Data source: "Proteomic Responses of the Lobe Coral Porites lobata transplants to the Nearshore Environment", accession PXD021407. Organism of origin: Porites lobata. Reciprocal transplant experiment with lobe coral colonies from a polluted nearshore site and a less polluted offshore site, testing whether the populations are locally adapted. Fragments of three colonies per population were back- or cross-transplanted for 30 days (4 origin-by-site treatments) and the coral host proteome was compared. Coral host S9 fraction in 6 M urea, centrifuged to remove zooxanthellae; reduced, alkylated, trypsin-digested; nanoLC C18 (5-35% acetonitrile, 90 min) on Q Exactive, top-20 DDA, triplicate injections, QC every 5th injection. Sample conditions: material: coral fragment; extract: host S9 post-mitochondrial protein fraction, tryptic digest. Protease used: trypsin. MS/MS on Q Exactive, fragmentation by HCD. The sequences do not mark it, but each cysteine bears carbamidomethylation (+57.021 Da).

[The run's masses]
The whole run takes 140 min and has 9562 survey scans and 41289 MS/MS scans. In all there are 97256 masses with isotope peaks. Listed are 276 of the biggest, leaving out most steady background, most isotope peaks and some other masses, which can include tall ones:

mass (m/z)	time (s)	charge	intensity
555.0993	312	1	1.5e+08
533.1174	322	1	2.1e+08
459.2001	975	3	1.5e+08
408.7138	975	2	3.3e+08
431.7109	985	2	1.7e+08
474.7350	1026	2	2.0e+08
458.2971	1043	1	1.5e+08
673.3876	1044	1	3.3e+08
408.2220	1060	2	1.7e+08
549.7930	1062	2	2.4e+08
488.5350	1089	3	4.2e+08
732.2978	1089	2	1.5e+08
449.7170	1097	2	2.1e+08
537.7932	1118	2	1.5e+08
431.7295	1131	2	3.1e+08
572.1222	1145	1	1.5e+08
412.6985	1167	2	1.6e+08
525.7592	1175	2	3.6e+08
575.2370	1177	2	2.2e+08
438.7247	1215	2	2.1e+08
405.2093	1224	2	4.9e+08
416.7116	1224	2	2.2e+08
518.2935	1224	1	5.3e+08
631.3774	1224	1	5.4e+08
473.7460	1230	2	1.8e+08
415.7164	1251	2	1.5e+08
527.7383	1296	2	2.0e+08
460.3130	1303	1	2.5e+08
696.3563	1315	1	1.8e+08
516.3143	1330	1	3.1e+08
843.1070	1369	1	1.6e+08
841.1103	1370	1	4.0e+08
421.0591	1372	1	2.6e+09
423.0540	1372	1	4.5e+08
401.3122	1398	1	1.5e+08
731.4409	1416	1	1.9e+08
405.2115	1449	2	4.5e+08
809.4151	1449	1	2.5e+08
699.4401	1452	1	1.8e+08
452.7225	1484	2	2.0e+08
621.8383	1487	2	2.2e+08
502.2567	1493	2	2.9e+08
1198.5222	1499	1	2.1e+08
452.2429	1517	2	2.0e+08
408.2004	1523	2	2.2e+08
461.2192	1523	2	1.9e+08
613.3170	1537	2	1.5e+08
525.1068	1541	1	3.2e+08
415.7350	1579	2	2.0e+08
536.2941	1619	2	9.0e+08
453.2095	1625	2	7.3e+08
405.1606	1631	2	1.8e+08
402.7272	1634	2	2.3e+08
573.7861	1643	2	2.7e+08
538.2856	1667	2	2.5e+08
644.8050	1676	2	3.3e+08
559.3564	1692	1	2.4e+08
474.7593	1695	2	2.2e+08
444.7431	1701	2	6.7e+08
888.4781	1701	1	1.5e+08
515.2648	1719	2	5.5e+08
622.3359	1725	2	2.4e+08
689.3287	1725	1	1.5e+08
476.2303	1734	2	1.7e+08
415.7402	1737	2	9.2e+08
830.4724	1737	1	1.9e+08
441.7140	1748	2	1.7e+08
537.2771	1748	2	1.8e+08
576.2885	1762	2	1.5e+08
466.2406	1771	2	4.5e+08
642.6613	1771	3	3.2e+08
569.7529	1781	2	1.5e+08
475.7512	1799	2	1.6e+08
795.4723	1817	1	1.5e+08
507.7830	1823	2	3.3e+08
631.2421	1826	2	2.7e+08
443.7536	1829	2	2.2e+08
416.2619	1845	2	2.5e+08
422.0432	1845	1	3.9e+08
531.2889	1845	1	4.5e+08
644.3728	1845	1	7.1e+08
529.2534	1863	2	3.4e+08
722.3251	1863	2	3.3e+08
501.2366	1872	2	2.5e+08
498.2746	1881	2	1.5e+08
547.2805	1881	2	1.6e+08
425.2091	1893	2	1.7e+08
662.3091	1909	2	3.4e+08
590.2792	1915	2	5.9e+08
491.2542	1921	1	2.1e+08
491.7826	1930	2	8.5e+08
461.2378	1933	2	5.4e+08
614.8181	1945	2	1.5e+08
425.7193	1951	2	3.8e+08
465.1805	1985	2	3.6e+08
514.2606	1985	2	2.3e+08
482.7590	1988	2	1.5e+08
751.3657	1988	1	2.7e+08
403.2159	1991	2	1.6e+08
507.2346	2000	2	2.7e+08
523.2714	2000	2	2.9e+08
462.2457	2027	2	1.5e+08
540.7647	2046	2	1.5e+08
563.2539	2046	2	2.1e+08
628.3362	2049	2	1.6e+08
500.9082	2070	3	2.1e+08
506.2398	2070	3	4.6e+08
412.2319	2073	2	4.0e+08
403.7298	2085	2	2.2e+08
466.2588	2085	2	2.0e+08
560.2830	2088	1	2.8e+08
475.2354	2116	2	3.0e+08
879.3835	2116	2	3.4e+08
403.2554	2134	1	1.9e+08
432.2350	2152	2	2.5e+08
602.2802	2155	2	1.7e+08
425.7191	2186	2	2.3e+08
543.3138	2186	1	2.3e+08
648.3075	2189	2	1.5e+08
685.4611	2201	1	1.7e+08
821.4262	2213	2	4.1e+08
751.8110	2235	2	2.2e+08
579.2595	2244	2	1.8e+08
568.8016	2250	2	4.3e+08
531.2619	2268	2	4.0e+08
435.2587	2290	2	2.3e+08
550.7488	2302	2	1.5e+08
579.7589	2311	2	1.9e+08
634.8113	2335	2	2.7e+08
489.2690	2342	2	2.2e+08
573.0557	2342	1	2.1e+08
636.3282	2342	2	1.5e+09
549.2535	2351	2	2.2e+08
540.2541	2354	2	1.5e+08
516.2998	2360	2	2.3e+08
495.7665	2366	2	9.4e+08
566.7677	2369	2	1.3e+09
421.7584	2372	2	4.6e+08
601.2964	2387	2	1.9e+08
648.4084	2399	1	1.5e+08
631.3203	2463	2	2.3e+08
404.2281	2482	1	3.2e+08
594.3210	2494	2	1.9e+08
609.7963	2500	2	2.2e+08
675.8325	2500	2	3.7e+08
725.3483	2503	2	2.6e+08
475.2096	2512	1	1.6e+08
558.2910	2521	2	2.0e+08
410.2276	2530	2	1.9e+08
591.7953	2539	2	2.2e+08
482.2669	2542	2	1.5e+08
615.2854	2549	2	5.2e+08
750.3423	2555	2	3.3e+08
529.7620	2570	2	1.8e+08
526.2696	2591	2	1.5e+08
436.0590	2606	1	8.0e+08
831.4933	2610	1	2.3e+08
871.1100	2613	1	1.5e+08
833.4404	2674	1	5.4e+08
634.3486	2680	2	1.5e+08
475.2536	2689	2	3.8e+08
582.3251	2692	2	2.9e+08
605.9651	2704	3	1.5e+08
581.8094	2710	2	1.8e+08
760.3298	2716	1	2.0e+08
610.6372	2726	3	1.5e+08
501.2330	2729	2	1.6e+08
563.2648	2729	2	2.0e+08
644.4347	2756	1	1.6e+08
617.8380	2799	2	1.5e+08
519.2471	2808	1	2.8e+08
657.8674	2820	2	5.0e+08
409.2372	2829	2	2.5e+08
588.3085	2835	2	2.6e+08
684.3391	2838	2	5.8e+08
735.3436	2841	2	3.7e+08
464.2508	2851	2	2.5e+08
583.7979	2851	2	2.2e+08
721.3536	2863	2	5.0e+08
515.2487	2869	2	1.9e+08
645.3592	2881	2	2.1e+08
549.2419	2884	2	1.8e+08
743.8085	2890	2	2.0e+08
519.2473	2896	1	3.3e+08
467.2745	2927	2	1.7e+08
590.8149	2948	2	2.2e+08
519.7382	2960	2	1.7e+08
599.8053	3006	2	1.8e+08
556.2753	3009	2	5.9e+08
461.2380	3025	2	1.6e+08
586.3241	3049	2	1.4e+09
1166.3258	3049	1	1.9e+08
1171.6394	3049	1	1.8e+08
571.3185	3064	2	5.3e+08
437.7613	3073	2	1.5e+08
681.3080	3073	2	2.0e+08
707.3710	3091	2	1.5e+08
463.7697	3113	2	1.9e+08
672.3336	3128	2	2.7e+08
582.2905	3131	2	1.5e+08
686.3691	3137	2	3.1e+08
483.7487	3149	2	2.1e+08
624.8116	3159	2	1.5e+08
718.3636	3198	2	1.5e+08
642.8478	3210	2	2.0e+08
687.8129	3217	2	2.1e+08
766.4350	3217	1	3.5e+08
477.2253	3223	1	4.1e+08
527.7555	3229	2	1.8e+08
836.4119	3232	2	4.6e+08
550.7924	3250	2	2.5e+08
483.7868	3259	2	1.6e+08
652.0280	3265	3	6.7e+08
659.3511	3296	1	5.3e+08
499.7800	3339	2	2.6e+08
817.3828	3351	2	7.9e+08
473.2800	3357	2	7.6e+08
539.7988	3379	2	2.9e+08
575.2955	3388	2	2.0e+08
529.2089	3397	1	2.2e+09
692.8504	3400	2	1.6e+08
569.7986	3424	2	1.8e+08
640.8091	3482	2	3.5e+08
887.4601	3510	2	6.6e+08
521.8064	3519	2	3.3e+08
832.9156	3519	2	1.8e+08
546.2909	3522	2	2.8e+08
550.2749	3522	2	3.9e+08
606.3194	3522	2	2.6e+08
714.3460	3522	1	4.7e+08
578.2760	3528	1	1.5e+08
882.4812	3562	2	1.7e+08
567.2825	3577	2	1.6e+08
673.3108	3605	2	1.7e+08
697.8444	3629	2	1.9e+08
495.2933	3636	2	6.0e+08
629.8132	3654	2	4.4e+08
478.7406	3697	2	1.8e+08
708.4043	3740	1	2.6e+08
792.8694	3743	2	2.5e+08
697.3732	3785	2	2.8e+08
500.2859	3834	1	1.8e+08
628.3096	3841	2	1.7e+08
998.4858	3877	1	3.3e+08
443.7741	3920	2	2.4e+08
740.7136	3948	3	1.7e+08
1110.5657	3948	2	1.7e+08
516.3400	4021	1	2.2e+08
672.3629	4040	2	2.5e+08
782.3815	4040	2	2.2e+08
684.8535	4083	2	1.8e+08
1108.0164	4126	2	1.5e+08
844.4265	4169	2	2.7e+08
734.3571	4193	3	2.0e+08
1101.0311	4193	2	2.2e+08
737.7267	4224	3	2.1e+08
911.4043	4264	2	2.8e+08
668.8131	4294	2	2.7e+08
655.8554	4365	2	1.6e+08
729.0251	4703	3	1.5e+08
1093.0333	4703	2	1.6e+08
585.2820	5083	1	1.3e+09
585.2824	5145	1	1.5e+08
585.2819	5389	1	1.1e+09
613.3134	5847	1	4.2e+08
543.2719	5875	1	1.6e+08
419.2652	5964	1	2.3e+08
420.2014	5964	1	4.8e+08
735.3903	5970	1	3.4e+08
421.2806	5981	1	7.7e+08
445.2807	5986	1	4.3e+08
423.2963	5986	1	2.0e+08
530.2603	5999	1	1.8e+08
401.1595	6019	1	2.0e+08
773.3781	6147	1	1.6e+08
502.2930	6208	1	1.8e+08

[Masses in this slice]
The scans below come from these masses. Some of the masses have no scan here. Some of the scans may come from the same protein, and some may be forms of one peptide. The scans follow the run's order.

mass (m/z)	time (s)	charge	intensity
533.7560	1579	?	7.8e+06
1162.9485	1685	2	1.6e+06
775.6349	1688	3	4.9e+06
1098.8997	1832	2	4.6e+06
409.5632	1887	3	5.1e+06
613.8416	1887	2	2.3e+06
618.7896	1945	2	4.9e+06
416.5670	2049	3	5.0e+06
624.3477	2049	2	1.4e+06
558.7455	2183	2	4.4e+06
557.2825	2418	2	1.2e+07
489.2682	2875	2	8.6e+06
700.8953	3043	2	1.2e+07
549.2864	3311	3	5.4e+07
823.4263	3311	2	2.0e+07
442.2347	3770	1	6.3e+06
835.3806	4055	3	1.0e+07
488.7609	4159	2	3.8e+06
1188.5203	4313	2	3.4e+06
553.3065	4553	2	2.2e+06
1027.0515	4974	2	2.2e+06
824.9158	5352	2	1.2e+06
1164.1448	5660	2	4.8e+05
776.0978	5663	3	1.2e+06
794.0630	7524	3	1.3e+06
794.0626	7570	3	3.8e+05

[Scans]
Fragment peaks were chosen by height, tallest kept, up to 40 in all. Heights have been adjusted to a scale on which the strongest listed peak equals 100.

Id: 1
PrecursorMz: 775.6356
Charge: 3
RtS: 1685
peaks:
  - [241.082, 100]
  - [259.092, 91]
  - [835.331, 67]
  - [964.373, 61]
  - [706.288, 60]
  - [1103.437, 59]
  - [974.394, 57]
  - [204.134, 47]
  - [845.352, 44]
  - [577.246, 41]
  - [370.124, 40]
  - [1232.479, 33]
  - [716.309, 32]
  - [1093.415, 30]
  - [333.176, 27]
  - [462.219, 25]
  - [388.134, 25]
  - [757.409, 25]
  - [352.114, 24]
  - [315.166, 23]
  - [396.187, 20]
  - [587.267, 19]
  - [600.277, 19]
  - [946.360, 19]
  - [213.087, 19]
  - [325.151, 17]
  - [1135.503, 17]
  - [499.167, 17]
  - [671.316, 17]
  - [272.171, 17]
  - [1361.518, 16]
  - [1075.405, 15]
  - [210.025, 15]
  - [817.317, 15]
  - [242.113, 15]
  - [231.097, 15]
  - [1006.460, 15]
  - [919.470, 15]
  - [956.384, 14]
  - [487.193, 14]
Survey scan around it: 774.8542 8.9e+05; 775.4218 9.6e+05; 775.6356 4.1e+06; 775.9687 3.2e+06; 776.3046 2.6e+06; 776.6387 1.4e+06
Ranked matches: no confident match

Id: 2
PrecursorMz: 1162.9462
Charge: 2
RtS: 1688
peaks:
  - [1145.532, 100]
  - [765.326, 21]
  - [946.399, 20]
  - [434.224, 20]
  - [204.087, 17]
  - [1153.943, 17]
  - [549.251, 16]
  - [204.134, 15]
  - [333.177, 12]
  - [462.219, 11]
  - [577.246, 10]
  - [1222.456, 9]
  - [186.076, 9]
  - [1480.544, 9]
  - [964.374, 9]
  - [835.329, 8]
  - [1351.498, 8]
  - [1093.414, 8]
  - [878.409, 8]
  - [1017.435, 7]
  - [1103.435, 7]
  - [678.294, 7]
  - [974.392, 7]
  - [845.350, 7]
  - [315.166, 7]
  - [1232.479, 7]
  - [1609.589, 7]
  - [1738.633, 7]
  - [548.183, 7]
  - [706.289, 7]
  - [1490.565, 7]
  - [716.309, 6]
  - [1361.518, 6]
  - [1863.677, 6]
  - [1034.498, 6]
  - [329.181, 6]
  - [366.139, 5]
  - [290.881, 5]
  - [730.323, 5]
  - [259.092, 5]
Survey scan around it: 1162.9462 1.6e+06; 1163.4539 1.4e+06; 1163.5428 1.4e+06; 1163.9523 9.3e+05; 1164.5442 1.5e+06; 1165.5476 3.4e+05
Ranked matches: unidentified

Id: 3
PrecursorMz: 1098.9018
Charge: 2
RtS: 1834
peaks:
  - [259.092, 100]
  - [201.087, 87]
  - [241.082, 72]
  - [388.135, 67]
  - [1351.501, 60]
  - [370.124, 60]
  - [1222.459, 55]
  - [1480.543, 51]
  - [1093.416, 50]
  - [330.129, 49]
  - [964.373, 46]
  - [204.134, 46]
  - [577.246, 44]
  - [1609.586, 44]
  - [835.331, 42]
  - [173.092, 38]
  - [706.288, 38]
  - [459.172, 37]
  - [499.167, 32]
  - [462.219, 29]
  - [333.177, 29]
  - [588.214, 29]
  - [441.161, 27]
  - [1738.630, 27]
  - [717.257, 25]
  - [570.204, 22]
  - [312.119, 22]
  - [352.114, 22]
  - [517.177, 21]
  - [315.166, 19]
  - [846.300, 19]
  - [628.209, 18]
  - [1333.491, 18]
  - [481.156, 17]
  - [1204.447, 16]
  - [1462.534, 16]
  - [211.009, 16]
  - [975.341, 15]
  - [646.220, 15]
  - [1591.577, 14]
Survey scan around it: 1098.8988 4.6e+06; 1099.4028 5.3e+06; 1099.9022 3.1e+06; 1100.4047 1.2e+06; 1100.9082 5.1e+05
Ranked matches: unknown

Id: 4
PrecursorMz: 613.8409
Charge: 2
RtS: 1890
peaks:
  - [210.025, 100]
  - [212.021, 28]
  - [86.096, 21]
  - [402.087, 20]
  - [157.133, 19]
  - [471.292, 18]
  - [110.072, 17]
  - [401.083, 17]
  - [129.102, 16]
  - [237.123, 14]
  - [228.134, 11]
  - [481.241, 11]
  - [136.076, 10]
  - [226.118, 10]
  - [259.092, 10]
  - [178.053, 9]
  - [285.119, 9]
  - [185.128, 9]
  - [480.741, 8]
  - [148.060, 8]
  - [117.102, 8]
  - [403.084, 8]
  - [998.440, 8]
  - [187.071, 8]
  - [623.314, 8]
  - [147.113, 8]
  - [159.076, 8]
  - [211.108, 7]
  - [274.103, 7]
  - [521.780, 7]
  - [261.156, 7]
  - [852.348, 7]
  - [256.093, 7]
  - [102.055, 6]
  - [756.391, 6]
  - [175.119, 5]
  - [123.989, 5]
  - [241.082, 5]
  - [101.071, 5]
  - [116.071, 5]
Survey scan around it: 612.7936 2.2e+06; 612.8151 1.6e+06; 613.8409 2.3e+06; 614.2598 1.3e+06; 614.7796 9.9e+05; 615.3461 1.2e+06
Ranked matches:
1. ALNDDKVPLNK (confidence 90%)
Assigned peaks:
86.096  immonium L/I
129.102  y1-H2O
147.113  y1
157.133  a2
185.128  b2
261.156  y2
471.292  y4
521.780  y9²⁺
756.391  b7

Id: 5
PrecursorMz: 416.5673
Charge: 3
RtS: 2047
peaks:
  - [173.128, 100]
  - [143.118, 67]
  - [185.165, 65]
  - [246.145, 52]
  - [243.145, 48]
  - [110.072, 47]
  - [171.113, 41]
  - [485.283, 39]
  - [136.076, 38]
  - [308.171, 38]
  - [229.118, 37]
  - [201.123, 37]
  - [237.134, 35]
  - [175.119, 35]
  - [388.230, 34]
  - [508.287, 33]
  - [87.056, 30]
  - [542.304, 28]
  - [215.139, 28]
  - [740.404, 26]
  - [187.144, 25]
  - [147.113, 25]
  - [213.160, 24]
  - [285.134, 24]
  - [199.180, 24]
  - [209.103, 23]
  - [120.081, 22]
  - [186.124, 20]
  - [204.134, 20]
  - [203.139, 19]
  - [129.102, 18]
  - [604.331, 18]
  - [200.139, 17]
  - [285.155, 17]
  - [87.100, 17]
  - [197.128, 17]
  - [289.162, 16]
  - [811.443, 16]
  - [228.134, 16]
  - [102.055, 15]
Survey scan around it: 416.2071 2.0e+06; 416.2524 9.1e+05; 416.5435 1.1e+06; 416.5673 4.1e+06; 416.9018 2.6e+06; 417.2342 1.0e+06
Ranked matches:
1. SLVHAPTGPVNR (confidence 99%)
Assigned peaks:
87.056  immonium N
110.072  immonium H
173.128  a2
175.119  y1
201.123  b2
243.145  y4²⁺
289.162  y2
308.171  internal VHA
388.230  y3
485.283  y4
508.287  b5
542.304  y5
740.404  y7
811.443  y8

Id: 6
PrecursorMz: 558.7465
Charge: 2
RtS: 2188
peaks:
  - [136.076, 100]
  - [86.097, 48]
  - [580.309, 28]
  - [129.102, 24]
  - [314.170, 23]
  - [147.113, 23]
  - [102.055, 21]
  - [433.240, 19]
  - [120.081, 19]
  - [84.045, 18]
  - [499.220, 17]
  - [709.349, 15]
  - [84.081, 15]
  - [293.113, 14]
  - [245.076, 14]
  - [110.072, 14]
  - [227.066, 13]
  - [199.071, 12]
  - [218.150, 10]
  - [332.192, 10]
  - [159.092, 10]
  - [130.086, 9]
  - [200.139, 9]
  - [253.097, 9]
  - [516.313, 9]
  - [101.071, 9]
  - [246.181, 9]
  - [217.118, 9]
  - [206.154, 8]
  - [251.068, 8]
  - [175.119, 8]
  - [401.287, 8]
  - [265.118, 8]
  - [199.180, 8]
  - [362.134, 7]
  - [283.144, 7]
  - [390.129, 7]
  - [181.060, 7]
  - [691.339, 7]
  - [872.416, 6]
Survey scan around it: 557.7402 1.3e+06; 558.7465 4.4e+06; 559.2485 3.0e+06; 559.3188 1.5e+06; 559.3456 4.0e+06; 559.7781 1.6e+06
Ranked matches:
1. EDYEFTNAK (confidence 99%)
Assigned peaks:
84.045  immonium E-H2O
84.081  immonium K-NH3
102.055  a1
120.081  immonium F
129.102  y1-H2O
130.086  y1-NH3
136.076  immonium Y
147.113  y1
200.139  y2-H2O
218.150  y2
227.066  b2-H2O
245.076  b2
265.118  internal YE-CO
293.113  internal YE
332.192  y3
390.129  b3-H2O
433.240  y4
580.309  y5
691.339  y6-H2O
709.349  y6
872.416  y7

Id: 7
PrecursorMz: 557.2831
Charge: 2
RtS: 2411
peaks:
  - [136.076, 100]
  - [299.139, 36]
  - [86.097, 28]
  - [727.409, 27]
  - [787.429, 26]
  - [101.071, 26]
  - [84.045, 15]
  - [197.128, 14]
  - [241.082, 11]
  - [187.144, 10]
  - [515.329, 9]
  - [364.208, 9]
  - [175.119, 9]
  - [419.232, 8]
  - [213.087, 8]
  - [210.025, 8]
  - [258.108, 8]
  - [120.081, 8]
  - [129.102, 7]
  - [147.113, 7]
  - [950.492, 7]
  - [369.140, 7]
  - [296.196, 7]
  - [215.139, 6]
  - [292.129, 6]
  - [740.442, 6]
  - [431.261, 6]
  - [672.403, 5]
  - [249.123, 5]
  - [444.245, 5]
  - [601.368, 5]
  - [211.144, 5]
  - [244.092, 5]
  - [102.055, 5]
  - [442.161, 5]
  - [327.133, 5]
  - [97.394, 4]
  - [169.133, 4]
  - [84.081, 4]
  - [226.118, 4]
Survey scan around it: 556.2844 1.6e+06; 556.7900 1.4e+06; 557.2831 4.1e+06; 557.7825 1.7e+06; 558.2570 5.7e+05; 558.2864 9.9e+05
Ranked matches:
1. YYDAAVNGIK (confidence 95%)
Assigned peaks:
84.081  immonium K-NH3
86.097  immonium L/I
129.102  y1-H2O
136.076  immonium Y
147.113  y1
258.108  internal DAA
299.139  a2
327.133  b2
431.261  y4
442.161  b3
601.368  y6
672.403  y7
787.429  y8
950.492  y9

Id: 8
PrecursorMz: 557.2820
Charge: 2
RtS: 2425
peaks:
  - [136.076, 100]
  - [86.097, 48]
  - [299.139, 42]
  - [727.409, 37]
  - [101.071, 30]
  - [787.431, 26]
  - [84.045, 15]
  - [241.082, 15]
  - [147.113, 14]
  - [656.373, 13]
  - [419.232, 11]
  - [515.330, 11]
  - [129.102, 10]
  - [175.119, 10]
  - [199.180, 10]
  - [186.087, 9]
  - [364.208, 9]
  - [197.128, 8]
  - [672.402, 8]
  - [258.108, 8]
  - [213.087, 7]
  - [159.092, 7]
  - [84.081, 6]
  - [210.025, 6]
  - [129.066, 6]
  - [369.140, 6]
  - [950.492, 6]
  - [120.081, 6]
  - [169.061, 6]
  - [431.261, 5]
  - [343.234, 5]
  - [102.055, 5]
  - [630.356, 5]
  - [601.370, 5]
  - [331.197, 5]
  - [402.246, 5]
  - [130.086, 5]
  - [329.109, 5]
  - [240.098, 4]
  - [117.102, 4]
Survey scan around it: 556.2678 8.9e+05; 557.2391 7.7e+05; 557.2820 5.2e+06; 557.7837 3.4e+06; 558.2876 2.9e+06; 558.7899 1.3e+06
The same precursor as scan 7 and at about the same time. Recurring here: that scan's y1, y4, y6, y7, y8 and y9.
Ranked matches:
1. YYDAAVNGIK (confidence 95%)
Assigned peaks:
84.081  immonium K-NH3
86.097  immonium L/I
129.102  y1-H2O
130.086  y1-NH3
136.076  immonium Y
147.113  y1
258.108  internal DAA
299.139  a2
431.261  y4
601.370  y6
672.402  y7
787.431  y8
950.492  y9

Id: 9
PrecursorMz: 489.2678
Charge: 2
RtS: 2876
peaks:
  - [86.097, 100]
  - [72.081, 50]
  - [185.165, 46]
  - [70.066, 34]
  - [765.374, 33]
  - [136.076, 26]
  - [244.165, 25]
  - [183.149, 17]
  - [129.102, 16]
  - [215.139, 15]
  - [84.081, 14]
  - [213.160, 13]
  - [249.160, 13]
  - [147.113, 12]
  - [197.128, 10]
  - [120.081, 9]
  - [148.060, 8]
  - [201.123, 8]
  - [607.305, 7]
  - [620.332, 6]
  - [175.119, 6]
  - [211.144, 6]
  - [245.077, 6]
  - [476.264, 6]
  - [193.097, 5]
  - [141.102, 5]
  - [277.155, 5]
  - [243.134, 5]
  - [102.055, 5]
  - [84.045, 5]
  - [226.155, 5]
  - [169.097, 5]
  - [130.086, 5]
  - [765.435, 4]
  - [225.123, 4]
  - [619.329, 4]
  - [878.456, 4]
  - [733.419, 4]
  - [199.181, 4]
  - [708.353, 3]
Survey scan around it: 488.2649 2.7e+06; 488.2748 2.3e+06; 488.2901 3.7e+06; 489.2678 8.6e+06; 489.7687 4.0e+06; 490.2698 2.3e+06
Ranked matches:
1. VLGTMAMVR (confidence 99%)
Assigned peaks:
72.081  immonium V
86.097  immonium L/I
175.119  y1
185.165  a2
213.160  b2
476.264  y4
607.305  y5
708.353  y6
765.374  y7
878.456  y8

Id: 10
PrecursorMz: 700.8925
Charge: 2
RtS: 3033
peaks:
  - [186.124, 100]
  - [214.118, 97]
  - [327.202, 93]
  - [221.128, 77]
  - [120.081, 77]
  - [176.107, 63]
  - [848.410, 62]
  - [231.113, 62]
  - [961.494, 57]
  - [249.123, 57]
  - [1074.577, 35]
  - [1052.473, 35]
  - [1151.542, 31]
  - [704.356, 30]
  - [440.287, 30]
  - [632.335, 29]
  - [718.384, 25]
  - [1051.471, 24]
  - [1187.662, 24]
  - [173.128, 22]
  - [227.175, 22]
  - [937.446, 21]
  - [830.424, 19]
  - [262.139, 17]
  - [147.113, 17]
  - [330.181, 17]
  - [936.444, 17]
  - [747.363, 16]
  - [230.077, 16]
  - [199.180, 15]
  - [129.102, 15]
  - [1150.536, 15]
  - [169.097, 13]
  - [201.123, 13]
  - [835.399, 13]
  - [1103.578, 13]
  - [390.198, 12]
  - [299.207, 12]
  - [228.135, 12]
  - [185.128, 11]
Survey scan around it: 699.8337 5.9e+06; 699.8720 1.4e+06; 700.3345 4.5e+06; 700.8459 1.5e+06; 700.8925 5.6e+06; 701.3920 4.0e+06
Ranked matches:
1. NVLLITDGQSNVK (confidence 99%)
Assigned peaks:
129.102  y1-H2O
147.113  y1
186.124  a2
199.180  internal LL-CO
214.118  b2
227.175  internal LL
299.207  a3
327.202  b3
440.287  b4
632.335  y6
747.363  y7
848.410  y8
961.494  y9
1074.577  y10
1187.662  y11

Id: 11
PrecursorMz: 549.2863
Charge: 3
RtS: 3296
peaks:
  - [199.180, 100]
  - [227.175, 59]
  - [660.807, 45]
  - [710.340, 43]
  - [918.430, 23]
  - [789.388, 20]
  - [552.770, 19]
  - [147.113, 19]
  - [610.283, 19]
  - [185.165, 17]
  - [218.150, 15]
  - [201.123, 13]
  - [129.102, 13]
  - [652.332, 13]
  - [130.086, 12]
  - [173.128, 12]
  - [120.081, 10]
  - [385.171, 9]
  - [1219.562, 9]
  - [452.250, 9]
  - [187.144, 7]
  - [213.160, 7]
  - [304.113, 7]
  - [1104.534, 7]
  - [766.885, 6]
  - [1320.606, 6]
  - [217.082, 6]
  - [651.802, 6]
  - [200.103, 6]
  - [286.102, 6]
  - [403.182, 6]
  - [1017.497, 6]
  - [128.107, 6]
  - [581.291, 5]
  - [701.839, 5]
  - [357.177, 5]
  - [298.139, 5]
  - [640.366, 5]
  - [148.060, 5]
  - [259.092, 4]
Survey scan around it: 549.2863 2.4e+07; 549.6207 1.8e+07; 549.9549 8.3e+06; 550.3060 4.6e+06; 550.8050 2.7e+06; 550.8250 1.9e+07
Ranked matches:
1. ILVTDSVEHAESFAK (confidence 99%)
Assigned peaks:
120.081  immonium F
129.102  y1-H2O
130.086  y1-NH3
147.113  y1
185.165  internal LV-CO
199.180  a2
201.123  y2-NH3
213.160  internal LV
217.082  internal TD
218.150  y2
227.175  b2
286.102  internal TDS-H2O
304.113  internal TDS
403.182  internal VTDS
452.250  y4
552.770  y10²⁺
581.291  y5
610.283  y11²⁺
651.802  y12-H2O²⁺
652.332  y6
660.807  y12²⁺
710.340  y13²⁺
766.885  y14²⁺
789.388  y7
918.430  y8
1017.497  y9
1104.534  y10
1219.562  y11
1320.606  y12

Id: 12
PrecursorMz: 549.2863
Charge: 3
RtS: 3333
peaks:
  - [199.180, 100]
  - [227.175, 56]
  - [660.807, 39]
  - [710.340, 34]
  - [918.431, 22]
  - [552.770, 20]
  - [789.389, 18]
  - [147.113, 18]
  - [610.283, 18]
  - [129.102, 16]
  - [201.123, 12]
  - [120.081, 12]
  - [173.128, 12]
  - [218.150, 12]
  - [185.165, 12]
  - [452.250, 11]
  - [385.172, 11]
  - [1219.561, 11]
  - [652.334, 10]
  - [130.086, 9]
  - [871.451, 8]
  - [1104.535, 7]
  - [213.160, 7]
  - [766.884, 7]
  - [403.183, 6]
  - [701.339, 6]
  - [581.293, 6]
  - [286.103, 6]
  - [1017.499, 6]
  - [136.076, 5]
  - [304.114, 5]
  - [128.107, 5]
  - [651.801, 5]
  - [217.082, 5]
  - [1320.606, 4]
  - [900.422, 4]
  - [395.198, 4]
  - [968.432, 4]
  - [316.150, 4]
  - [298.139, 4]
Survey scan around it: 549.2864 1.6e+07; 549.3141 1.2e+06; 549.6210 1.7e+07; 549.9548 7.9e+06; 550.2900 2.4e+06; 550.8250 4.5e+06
The same precursor as scan 11. Shared peaks include scan 11's y10, y10²⁺, y11, y11²⁺, y12, y12²⁺, y13²⁺ and y14²⁺.
Ranked matches:
1. ILVTDSVEHAESFAK (confidence 99%)
Assigned peaks:
120.081  immonium F
129.102  y1-H2O
130.086  y1-NH3
147.113  y1
185.165  internal LV-CO
199.180  a2
201.123  y2-NH3
213.160  internal LV
217.082  internal TD
218.150  y2
227.175  b2
286.103  internal TDS-H2O
298.139  internal VTD-H2O
304.114  internal TDS
316.150  internal VTD
395.198  y7²⁺
403.183  internal VTDS
452.250  y4
552.770  y10²⁺
581.293  y5
610.283  y11²⁺
651.801  y12-H2O²⁺
652.334  y6
660.807  y12²⁺
701.339  y13-H2O²⁺
710.340  y13²⁺
766.884  y14²⁺
789.389  y7
900.422  y8-H2O
918.431  y8
1017.499  y9
1104.535  y10
1219.561  y11
1320.606  y12

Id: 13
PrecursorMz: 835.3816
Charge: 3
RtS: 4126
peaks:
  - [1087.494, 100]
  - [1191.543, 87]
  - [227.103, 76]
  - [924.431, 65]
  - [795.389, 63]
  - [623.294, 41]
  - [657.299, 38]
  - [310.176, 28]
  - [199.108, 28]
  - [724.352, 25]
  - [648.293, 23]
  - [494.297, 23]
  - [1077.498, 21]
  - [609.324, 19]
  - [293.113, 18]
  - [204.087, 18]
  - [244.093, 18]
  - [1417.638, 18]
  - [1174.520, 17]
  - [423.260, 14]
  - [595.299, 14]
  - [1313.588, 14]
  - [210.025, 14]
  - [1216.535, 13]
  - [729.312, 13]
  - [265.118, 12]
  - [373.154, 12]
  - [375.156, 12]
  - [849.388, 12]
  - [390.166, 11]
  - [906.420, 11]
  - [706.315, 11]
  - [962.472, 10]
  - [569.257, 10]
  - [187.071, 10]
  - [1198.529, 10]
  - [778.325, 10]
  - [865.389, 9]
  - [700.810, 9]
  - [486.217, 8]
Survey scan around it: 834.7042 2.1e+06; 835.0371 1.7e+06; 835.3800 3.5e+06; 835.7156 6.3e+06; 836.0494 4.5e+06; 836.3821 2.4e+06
Ranked matches:
1. GEWIHPEIDNPEYEADDALYK (confidence 99%)
Assigned peaks:
187.071  b2
199.108  internal PE-CO
227.103  internal PE
265.118  internal EY-CO
293.113  internal EY
310.176  y2
373.154  b3
390.166  internal PEY
423.260  y3
494.297  y4
569.257  internal PEIDN
595.299  a5
609.324  y5
623.294  b5
648.293  y11-H2O²⁺
657.299  y11²⁺
700.810  b12-NH3²⁺
724.352  y6
795.389  y7
849.388  b7
906.420  y8-H2O
924.431  y8
962.472  b8
1077.498  b9
1087.494  y9
1174.520  b10-NH3
1191.543  b10
1198.529  y10-H2O
1216.535  y10
1313.588  y11
1417.638  b12

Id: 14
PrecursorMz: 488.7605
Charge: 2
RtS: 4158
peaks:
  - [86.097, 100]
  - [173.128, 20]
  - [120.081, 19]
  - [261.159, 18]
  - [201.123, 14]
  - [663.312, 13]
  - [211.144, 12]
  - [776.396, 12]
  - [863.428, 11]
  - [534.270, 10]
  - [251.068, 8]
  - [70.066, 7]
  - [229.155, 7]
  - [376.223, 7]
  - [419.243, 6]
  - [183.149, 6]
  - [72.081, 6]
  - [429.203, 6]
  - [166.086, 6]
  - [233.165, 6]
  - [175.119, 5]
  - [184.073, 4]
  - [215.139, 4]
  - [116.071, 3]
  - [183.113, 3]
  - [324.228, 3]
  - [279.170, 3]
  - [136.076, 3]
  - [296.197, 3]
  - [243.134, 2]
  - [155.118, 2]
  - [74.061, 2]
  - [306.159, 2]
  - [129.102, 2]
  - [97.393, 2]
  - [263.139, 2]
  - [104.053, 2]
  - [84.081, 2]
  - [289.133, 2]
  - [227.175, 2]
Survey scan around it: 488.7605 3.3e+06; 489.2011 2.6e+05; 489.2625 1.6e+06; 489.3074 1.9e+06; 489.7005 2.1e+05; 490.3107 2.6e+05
Ranked matches:
1. LSLEDIMR (confidence 99%)
Assigned peaks:
86.097  immonium L/I
104.053  immonium M
173.128  a2
175.119  y1
183.113  b2-H2O
201.123  b2
215.139  internal LE-CO
243.134  internal LE
289.133  y2-NH3
296.197  b3-H2O
306.159  y2
419.243  y3
534.270  y4
663.312  y5
776.396  y6
863.428  y7

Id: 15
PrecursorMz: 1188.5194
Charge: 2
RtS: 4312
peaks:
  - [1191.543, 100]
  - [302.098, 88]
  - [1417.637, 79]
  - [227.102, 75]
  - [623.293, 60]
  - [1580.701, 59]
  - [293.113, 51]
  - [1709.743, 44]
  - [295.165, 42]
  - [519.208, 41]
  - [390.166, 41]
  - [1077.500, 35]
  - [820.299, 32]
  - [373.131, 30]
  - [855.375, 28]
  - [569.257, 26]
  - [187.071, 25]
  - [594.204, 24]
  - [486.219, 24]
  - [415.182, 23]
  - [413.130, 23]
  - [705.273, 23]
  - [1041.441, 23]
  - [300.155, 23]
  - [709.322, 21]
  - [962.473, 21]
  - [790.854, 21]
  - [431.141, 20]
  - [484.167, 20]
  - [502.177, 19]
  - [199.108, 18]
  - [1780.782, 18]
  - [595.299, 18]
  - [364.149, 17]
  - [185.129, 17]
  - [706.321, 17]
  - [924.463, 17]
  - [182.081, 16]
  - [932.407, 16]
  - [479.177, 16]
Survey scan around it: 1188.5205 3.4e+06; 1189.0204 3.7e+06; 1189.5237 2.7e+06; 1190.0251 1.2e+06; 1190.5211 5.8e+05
Against scan 13, the neutral mass is about 128.10 Da lighter. Shared peaks include that scan's b2, b5, b8, b9, b10 and b12. Moved by the same mass: scan 13's y2 to 182.081 (y1 here), y3 to 295.165 (y2 here).
Ranked matches:
1. GEWIHPEIDNPEYEADDALY (confidence 98%)
Assigned peaks:
182.081  y1
185.129  internal AL
187.071  b2
199.108  internal PE-CO
227.102  internal PE
293.113  internal EY
295.165  y2
300.155  internal DAL
302.098  internal ADD
364.149  internal YEA
390.166  internal PEY
415.182  internal DDAL
431.141  internal EADD
479.177  internal YEAD
519.208  internal PEYE
569.257  internal PEIDN
595.299  a5
623.293  b5
705.273  internal PEYEAD
709.322  b12²⁺
790.854  b13²⁺
855.375  b14²⁺
962.473  b8
1041.441  b18²⁺
1077.500  b9
1191.543  b10
1417.637  b12
1580.701  b13
1709.743  b14
1780.782  b15

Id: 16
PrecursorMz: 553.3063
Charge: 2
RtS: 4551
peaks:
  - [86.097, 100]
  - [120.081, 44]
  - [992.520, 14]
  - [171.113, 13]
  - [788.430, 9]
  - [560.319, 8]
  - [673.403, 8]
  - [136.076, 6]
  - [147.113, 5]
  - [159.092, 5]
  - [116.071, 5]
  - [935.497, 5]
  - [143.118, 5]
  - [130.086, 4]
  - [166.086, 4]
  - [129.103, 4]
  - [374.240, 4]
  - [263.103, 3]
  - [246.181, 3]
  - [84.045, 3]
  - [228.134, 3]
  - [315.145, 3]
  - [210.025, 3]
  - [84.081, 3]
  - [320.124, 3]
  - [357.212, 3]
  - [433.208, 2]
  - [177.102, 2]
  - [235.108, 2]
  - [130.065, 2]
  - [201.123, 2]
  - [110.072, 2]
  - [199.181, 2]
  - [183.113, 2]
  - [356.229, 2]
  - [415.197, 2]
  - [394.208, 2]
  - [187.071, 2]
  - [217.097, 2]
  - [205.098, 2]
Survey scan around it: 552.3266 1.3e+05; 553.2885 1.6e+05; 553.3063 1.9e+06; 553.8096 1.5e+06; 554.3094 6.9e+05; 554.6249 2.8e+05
Ranked matches:
1. IGFDLWQVK (confidence 99%)
Assigned peaks:
84.045  immonium Q-NH3
84.081  immonium K-NH3
86.097  immonium L/I
120.081  immonium F
129.103  y1-H2O
130.086  y1-NH3
143.118  a2
147.113  y1
159.092  immonium W
171.113  b2
177.102  internal GF-CO
205.098  internal GF
228.134  internal QV
235.108  internal FD-CO
246.181  y2
263.103  internal FD
315.145  internal WQ
320.124  internal GFD
356.229  y3-H2O
357.212  y3-NH3
374.240  y3
415.197  b4-H2O
433.208  b4
560.319  y4
673.403  y5
788.430  y6
935.497  y7
992.520  y8

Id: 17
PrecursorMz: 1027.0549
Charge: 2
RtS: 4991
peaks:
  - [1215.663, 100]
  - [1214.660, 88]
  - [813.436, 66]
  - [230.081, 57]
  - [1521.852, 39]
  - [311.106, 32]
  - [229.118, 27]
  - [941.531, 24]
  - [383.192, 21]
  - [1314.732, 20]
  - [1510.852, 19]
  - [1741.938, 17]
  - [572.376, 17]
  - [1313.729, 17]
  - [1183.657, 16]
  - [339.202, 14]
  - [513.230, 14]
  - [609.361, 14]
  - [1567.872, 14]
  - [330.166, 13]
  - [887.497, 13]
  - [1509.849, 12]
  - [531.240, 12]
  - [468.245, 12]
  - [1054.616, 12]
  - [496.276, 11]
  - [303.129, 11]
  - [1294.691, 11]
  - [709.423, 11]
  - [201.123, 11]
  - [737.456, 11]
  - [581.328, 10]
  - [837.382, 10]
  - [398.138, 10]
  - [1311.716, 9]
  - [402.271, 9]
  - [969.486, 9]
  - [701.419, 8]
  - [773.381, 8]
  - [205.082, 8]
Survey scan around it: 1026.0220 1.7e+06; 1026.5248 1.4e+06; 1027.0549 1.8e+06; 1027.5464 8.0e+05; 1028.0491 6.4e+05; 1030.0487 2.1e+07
Ranked matches: unidentified
Part of the spectrum fits: YM(ox)SSGPVVPMVWEGLGVVK [z=2] - b2 311.106, b3 398.138, y4 402.271, y6 572.376, y7 701.419, b8 837.382, y8 887.497, y11 1214.660, y12 1313.729, y14 1509.849

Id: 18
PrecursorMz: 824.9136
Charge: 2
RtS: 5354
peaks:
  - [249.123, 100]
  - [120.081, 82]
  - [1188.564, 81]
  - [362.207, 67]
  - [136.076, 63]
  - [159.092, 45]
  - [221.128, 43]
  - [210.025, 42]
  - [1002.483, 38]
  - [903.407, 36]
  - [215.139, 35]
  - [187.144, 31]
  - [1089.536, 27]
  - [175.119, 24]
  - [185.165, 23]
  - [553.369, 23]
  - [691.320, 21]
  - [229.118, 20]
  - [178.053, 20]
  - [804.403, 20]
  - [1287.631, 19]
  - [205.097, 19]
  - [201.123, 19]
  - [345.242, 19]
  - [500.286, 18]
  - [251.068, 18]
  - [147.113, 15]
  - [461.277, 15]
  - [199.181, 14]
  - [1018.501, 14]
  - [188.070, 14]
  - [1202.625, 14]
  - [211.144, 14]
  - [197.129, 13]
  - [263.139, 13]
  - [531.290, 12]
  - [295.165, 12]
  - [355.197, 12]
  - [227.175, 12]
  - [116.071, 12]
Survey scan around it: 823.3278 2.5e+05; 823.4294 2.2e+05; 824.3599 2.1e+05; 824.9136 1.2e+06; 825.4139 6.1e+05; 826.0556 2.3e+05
Ranked matches:
1. TLACIADVLGAMAGER picked at isotope +1 (confidence 98%)
Assigned peaks:
175.119  y1
187.144  a2
197.129  b2-H2O
215.139  b2
691.320  y7
804.403  y8
1018.501  y10
1089.536  y11
1202.625  y12
Further peaks fit a co-eluting peptide: TFLVWVNEEDQLR [z=2] - b2 249.123, b3 362.207, b4 461.277, y4 531.290, y8 1002.483, y9 1188.564, y10 1287.631

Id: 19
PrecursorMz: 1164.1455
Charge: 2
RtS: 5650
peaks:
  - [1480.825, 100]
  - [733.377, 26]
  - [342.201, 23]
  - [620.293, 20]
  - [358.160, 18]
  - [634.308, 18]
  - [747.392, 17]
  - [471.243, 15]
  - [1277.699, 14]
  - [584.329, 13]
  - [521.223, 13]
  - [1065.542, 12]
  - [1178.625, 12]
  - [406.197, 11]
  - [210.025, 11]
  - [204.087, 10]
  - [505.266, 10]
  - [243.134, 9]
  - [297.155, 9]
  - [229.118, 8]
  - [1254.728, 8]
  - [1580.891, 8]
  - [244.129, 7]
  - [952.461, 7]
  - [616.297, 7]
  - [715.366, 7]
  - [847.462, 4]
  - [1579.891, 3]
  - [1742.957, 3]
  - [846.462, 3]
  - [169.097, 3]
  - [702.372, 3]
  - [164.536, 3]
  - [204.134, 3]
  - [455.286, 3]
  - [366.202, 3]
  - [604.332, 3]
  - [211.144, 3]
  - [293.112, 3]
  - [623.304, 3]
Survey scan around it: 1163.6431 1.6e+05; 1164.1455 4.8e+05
Ranked matches:
1. IIDLEYVPEGPIEETVLLVGK picked at isotope +1 (confidence 90%)
Assigned peaks:
204.134  y2
342.201  b3
358.160  internal DLE
406.197  internal LEY
455.286  b4
471.243  internal IDLE
505.266  internal LEYV
521.223  internal DLEY
584.329  b5
623.304  internal PEGPIE
747.392  b6
846.462  b7
847.462  b7 13C
1254.728  y12
1480.825  y14
1579.891  y15
1580.891  y15 13C
1742.957  y16

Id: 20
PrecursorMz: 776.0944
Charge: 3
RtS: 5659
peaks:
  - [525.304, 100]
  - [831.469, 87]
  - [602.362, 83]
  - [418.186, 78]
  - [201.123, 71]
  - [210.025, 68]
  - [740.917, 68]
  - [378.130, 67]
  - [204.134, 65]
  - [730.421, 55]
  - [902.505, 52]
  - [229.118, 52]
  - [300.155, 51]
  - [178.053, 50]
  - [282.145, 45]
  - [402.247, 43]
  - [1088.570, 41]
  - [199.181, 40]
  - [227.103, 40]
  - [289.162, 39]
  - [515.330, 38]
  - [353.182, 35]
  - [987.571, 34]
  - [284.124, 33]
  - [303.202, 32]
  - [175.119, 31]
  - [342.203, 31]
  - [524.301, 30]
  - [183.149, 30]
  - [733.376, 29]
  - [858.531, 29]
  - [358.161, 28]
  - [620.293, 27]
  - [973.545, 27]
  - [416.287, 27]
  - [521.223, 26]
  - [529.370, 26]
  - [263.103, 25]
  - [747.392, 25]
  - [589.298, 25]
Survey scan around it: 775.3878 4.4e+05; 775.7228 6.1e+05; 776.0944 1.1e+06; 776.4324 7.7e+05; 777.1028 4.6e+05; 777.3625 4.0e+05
Ranked matches:
1. IIDLEYVPEGPIEETVLLVGK (confidence 90%)
Assigned peaks:
199.181  a2
204.134  y2
284.124  internal PEG
303.202  y3
342.203  b3
358.161  internal DLE
416.287  y4
521.223  internal DLEY
529.370  y5
740.917  y14²⁺
747.392  b6
858.531  y8
987.571  y9
Further peaks fit a co-eluting peptide: EVAAFAQFGSDLDAATQSLLNR [z=3] - y1 175.119, b2 229.118, y2 289.162, b3 300.155, y3 402.247, y4 515.330, b6 589.298, y5 602.362, y6 730.421, y7 831.469, y8 902.505, y9 973.545, y10 1088.570

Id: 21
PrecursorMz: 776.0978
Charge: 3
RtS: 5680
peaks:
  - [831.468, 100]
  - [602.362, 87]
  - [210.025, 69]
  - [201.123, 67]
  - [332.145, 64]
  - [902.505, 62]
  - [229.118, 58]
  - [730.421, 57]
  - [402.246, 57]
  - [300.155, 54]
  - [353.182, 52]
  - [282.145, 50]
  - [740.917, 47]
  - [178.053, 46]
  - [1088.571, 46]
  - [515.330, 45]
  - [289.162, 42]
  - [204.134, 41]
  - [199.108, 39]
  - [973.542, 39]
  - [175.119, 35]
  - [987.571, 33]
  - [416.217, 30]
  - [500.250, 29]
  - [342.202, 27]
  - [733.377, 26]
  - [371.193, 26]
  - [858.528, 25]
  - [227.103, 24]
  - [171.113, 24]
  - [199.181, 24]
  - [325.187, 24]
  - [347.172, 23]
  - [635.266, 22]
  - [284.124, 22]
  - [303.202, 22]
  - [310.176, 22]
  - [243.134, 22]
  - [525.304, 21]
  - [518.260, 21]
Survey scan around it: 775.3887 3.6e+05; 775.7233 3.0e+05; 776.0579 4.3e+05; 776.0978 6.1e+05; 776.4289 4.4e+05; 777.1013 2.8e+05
Same precursor as scan 20 and at about the same time. Recurring here: scan 20's b3, y2, y3, y8, y9 and y14²⁺.
Ranked matches:
1. IIDLEYVPEGPIEETVLLVGK (confidence 90%)
Assigned peaks:
199.181  a2
204.134  y2
303.202  y3
342.202  b3
740.917  y14²⁺
858.528  y8
987.571  y9
Further peaks fit a co-eluting peptide: EVAAFAQFGSDLDAATQSLLNR [z=3] - y1 175.119, b2 229.118, y2 289.162, b3 300.155, b4 371.193, y3 402.246, y4 515.330, b5 518.260, y5 602.362, y6 730.421, y7 831.468, y8 902.505, y9 973.542, y10 1088.571

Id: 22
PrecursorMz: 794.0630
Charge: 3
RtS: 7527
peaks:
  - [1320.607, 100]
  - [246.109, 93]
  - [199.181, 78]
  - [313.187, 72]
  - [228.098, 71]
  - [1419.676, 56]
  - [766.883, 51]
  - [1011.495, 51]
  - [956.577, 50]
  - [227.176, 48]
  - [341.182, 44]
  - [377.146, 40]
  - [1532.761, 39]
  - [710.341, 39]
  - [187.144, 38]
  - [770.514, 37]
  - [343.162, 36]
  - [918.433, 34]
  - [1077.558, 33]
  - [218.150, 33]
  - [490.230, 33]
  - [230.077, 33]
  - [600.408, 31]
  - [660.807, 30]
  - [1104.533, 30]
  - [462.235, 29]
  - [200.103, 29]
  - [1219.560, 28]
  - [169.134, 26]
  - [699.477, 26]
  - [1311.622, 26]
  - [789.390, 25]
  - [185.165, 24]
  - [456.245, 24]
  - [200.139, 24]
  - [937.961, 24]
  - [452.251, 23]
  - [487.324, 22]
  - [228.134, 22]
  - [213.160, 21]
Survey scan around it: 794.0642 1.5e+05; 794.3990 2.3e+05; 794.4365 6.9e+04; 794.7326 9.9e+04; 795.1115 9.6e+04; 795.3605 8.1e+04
Compared with scan 11, the neutral mass is about 734.33 Da heavier. Recurring here: that scan's y7, y8, y10, y11, y12, y12²⁺, y13²⁺ and y14²⁺.
Ranked matches:
1. SGTIFDNILVTDSVEHAESFAK (confidence 99%)
Assigned peaks:
185.165  internal LV-CO
199.181  internal IL-CO
200.139  y2-H2O
213.160  internal LV
218.150  y2
227.176  internal IL
228.098  b3-H2O
228.134  internal NI
230.077  internal DN
246.109  b3
341.182  b4-H2O
343.162  internal DNI
377.146  internal FDN
452.251  y4
456.245  internal DNIL
490.230  internal IFDN
660.807  y12²⁺
710.341  y13²⁺
766.883  y14²⁺
789.390  y7
918.433  y8
937.961  y17²⁺
1011.495  y18²⁺
1104.533  y10
1219.560  y11
1320.607  y12
1419.676  y13
1532.761  y14

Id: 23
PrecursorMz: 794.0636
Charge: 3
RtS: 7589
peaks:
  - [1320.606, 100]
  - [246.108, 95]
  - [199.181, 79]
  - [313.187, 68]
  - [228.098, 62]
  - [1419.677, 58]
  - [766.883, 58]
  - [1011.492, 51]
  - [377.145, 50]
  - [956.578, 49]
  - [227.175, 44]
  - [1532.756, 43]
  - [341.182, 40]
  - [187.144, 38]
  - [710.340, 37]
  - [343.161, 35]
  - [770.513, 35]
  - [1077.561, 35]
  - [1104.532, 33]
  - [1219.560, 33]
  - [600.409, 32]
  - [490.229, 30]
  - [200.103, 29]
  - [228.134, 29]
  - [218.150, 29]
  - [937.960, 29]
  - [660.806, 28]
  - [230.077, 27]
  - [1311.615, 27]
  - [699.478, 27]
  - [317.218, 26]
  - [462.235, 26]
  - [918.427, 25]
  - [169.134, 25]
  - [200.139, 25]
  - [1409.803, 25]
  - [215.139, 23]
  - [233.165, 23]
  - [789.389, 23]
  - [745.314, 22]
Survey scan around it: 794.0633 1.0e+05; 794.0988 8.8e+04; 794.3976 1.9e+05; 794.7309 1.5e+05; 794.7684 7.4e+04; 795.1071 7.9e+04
The same precursor as scan 22. Shared peaks include that scan's y12, y12²⁺, y13, y13²⁺, y14, y14²⁺, y17²⁺ and y18²⁺.
Ranked matches:
1. SGTIFDNILVTDSVEHAESFAK (confidence 99%)
Assigned peaks:
187.144  internal TI-CO
199.181  internal IL-CO
200.139  y2-H2O
215.139  internal TI
218.150  y2
227.175  internal IL
228.098  b3-H2O
228.134  internal NI
230.077  internal DN
246.108  b3
341.182  b4-H2O
343.161  internal DNI
377.145  internal FDN
490.229  internal IFDN
660.806  y12²⁺
710.340  y13²⁺
766.883  y14²⁺
789.389  y7
918.427  y8
937.960  y17²⁺
1011.492  y18²⁺
1104.532  y10
1219.560  y11
1320.606  y12
1419.677  y13
1532.756  y14

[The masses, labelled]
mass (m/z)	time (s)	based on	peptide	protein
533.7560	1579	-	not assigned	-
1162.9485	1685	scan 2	not assigned	-
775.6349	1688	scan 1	not assigned	-
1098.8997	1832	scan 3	not assigned	-
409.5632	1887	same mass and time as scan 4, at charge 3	ALNDDKVPLNK	Cytosol aminopeptidase domain-containing protein (A0ABN8NWJ3)
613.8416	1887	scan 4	ALNDDKVPLNK	Cytosol aminopeptidase domain-containing protein (A0ABN8NWJ3)
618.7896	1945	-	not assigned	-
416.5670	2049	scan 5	SLVHAPTGPVNR	Cytosol aminopeptidase domain-containing protein (A0ABN8NWJ3)
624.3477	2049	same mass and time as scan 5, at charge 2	SLVHAPTGPVNR	Cytosol aminopeptidase domain-containing protein (A0ABN8NWJ3)
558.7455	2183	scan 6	EDYEFTNAK	Cytosol aminopeptidase domain-containing protein (A0ABN8NWJ3)
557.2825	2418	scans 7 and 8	YYDAAVNGIK	Cytosol aminopeptidase domain-containing protein (A0ABN8NWJ3)
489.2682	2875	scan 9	VLGTMAMVR	Cytosol aminopeptidase domain-containing protein (A0ABN8NWJ3)
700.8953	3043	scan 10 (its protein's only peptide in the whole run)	NVLLITDGQSNVK	VWFA domain-containing protein (A0ABN8NUH4) (rests on one peptide)
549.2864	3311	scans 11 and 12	ILVTDSVEHAESFAK	Calreticulin (A0ABN8MUR4)
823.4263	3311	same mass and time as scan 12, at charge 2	ILVTDSVEHAESFAK	Calreticulin (A0ABN8MUR4)
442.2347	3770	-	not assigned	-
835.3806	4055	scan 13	GEWIHPEIDNPEYEADDALYK	Calreticulin (A0ABN8MUR4)
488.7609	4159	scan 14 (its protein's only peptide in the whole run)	LSLEDIMR	GDP-fucose pyrophosphorylase domain-containing protein (A0ABN8RBL5) (rests on one peptide)
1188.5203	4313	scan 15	GEWIHPEIDNPEYEADDALY	Calreticulin (A0ABN8MUR4)
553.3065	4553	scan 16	IGFDLWQVK	Calreticulin (A0ABN8MUR4)
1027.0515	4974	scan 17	not assigned	-
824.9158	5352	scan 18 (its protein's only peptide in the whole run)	TLACIADVLGAMAGER picked at isotope +1	GDP-fucose pyrophosphorylase domain-containing protein (A0ABN8RBL5) (rests on one peptide)
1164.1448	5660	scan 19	IIDLEYVPEGPIEETVLLVGK picked at isotope +1	Cytosol aminopeptidase domain-containing protein (A0ABN8NWJ3)
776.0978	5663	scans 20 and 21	IIDLEYVPEGPIEETVLLVGK	Cytosol aminopeptidase domain-containing protein (A0ABN8NWJ3)
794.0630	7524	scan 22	SGTIFDNILVTDSVEHAESFAK	Calreticulin (A0ABN8MUR4)
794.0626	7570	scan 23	SGTIFDNILVTDSVEHAESFAK	Calreticulin (A0ABN8MUR4)

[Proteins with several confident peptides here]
- Scans 4, 5, 6, 7, 8, 9, 19, 20 and 21: 6 peptides of Cytosol aminopeptidase domain-containing protein (PLOB_00030423, A0ABN8NWJ3). These scans cover residues 73-84, 92-101, 246-266, 313-321, 367-377 and 435-443 of its 523 residues.
- Scans 11, 12, 13, 15, 16, 22 and 23: 5 peptides of Calreticulin (PLOB_00030976, A0ABN8MUR4). These scans cover residues 289-309 and 316-346 of its 444 residues.
- Scans 14 and 18: 2 peptides of GDP-fucose pyrophosphorylase domain-containing protein (PLOB_00017142, A0ABN8RBL5). These scans cover residues 572-579 and 650-665 of its 867 residues.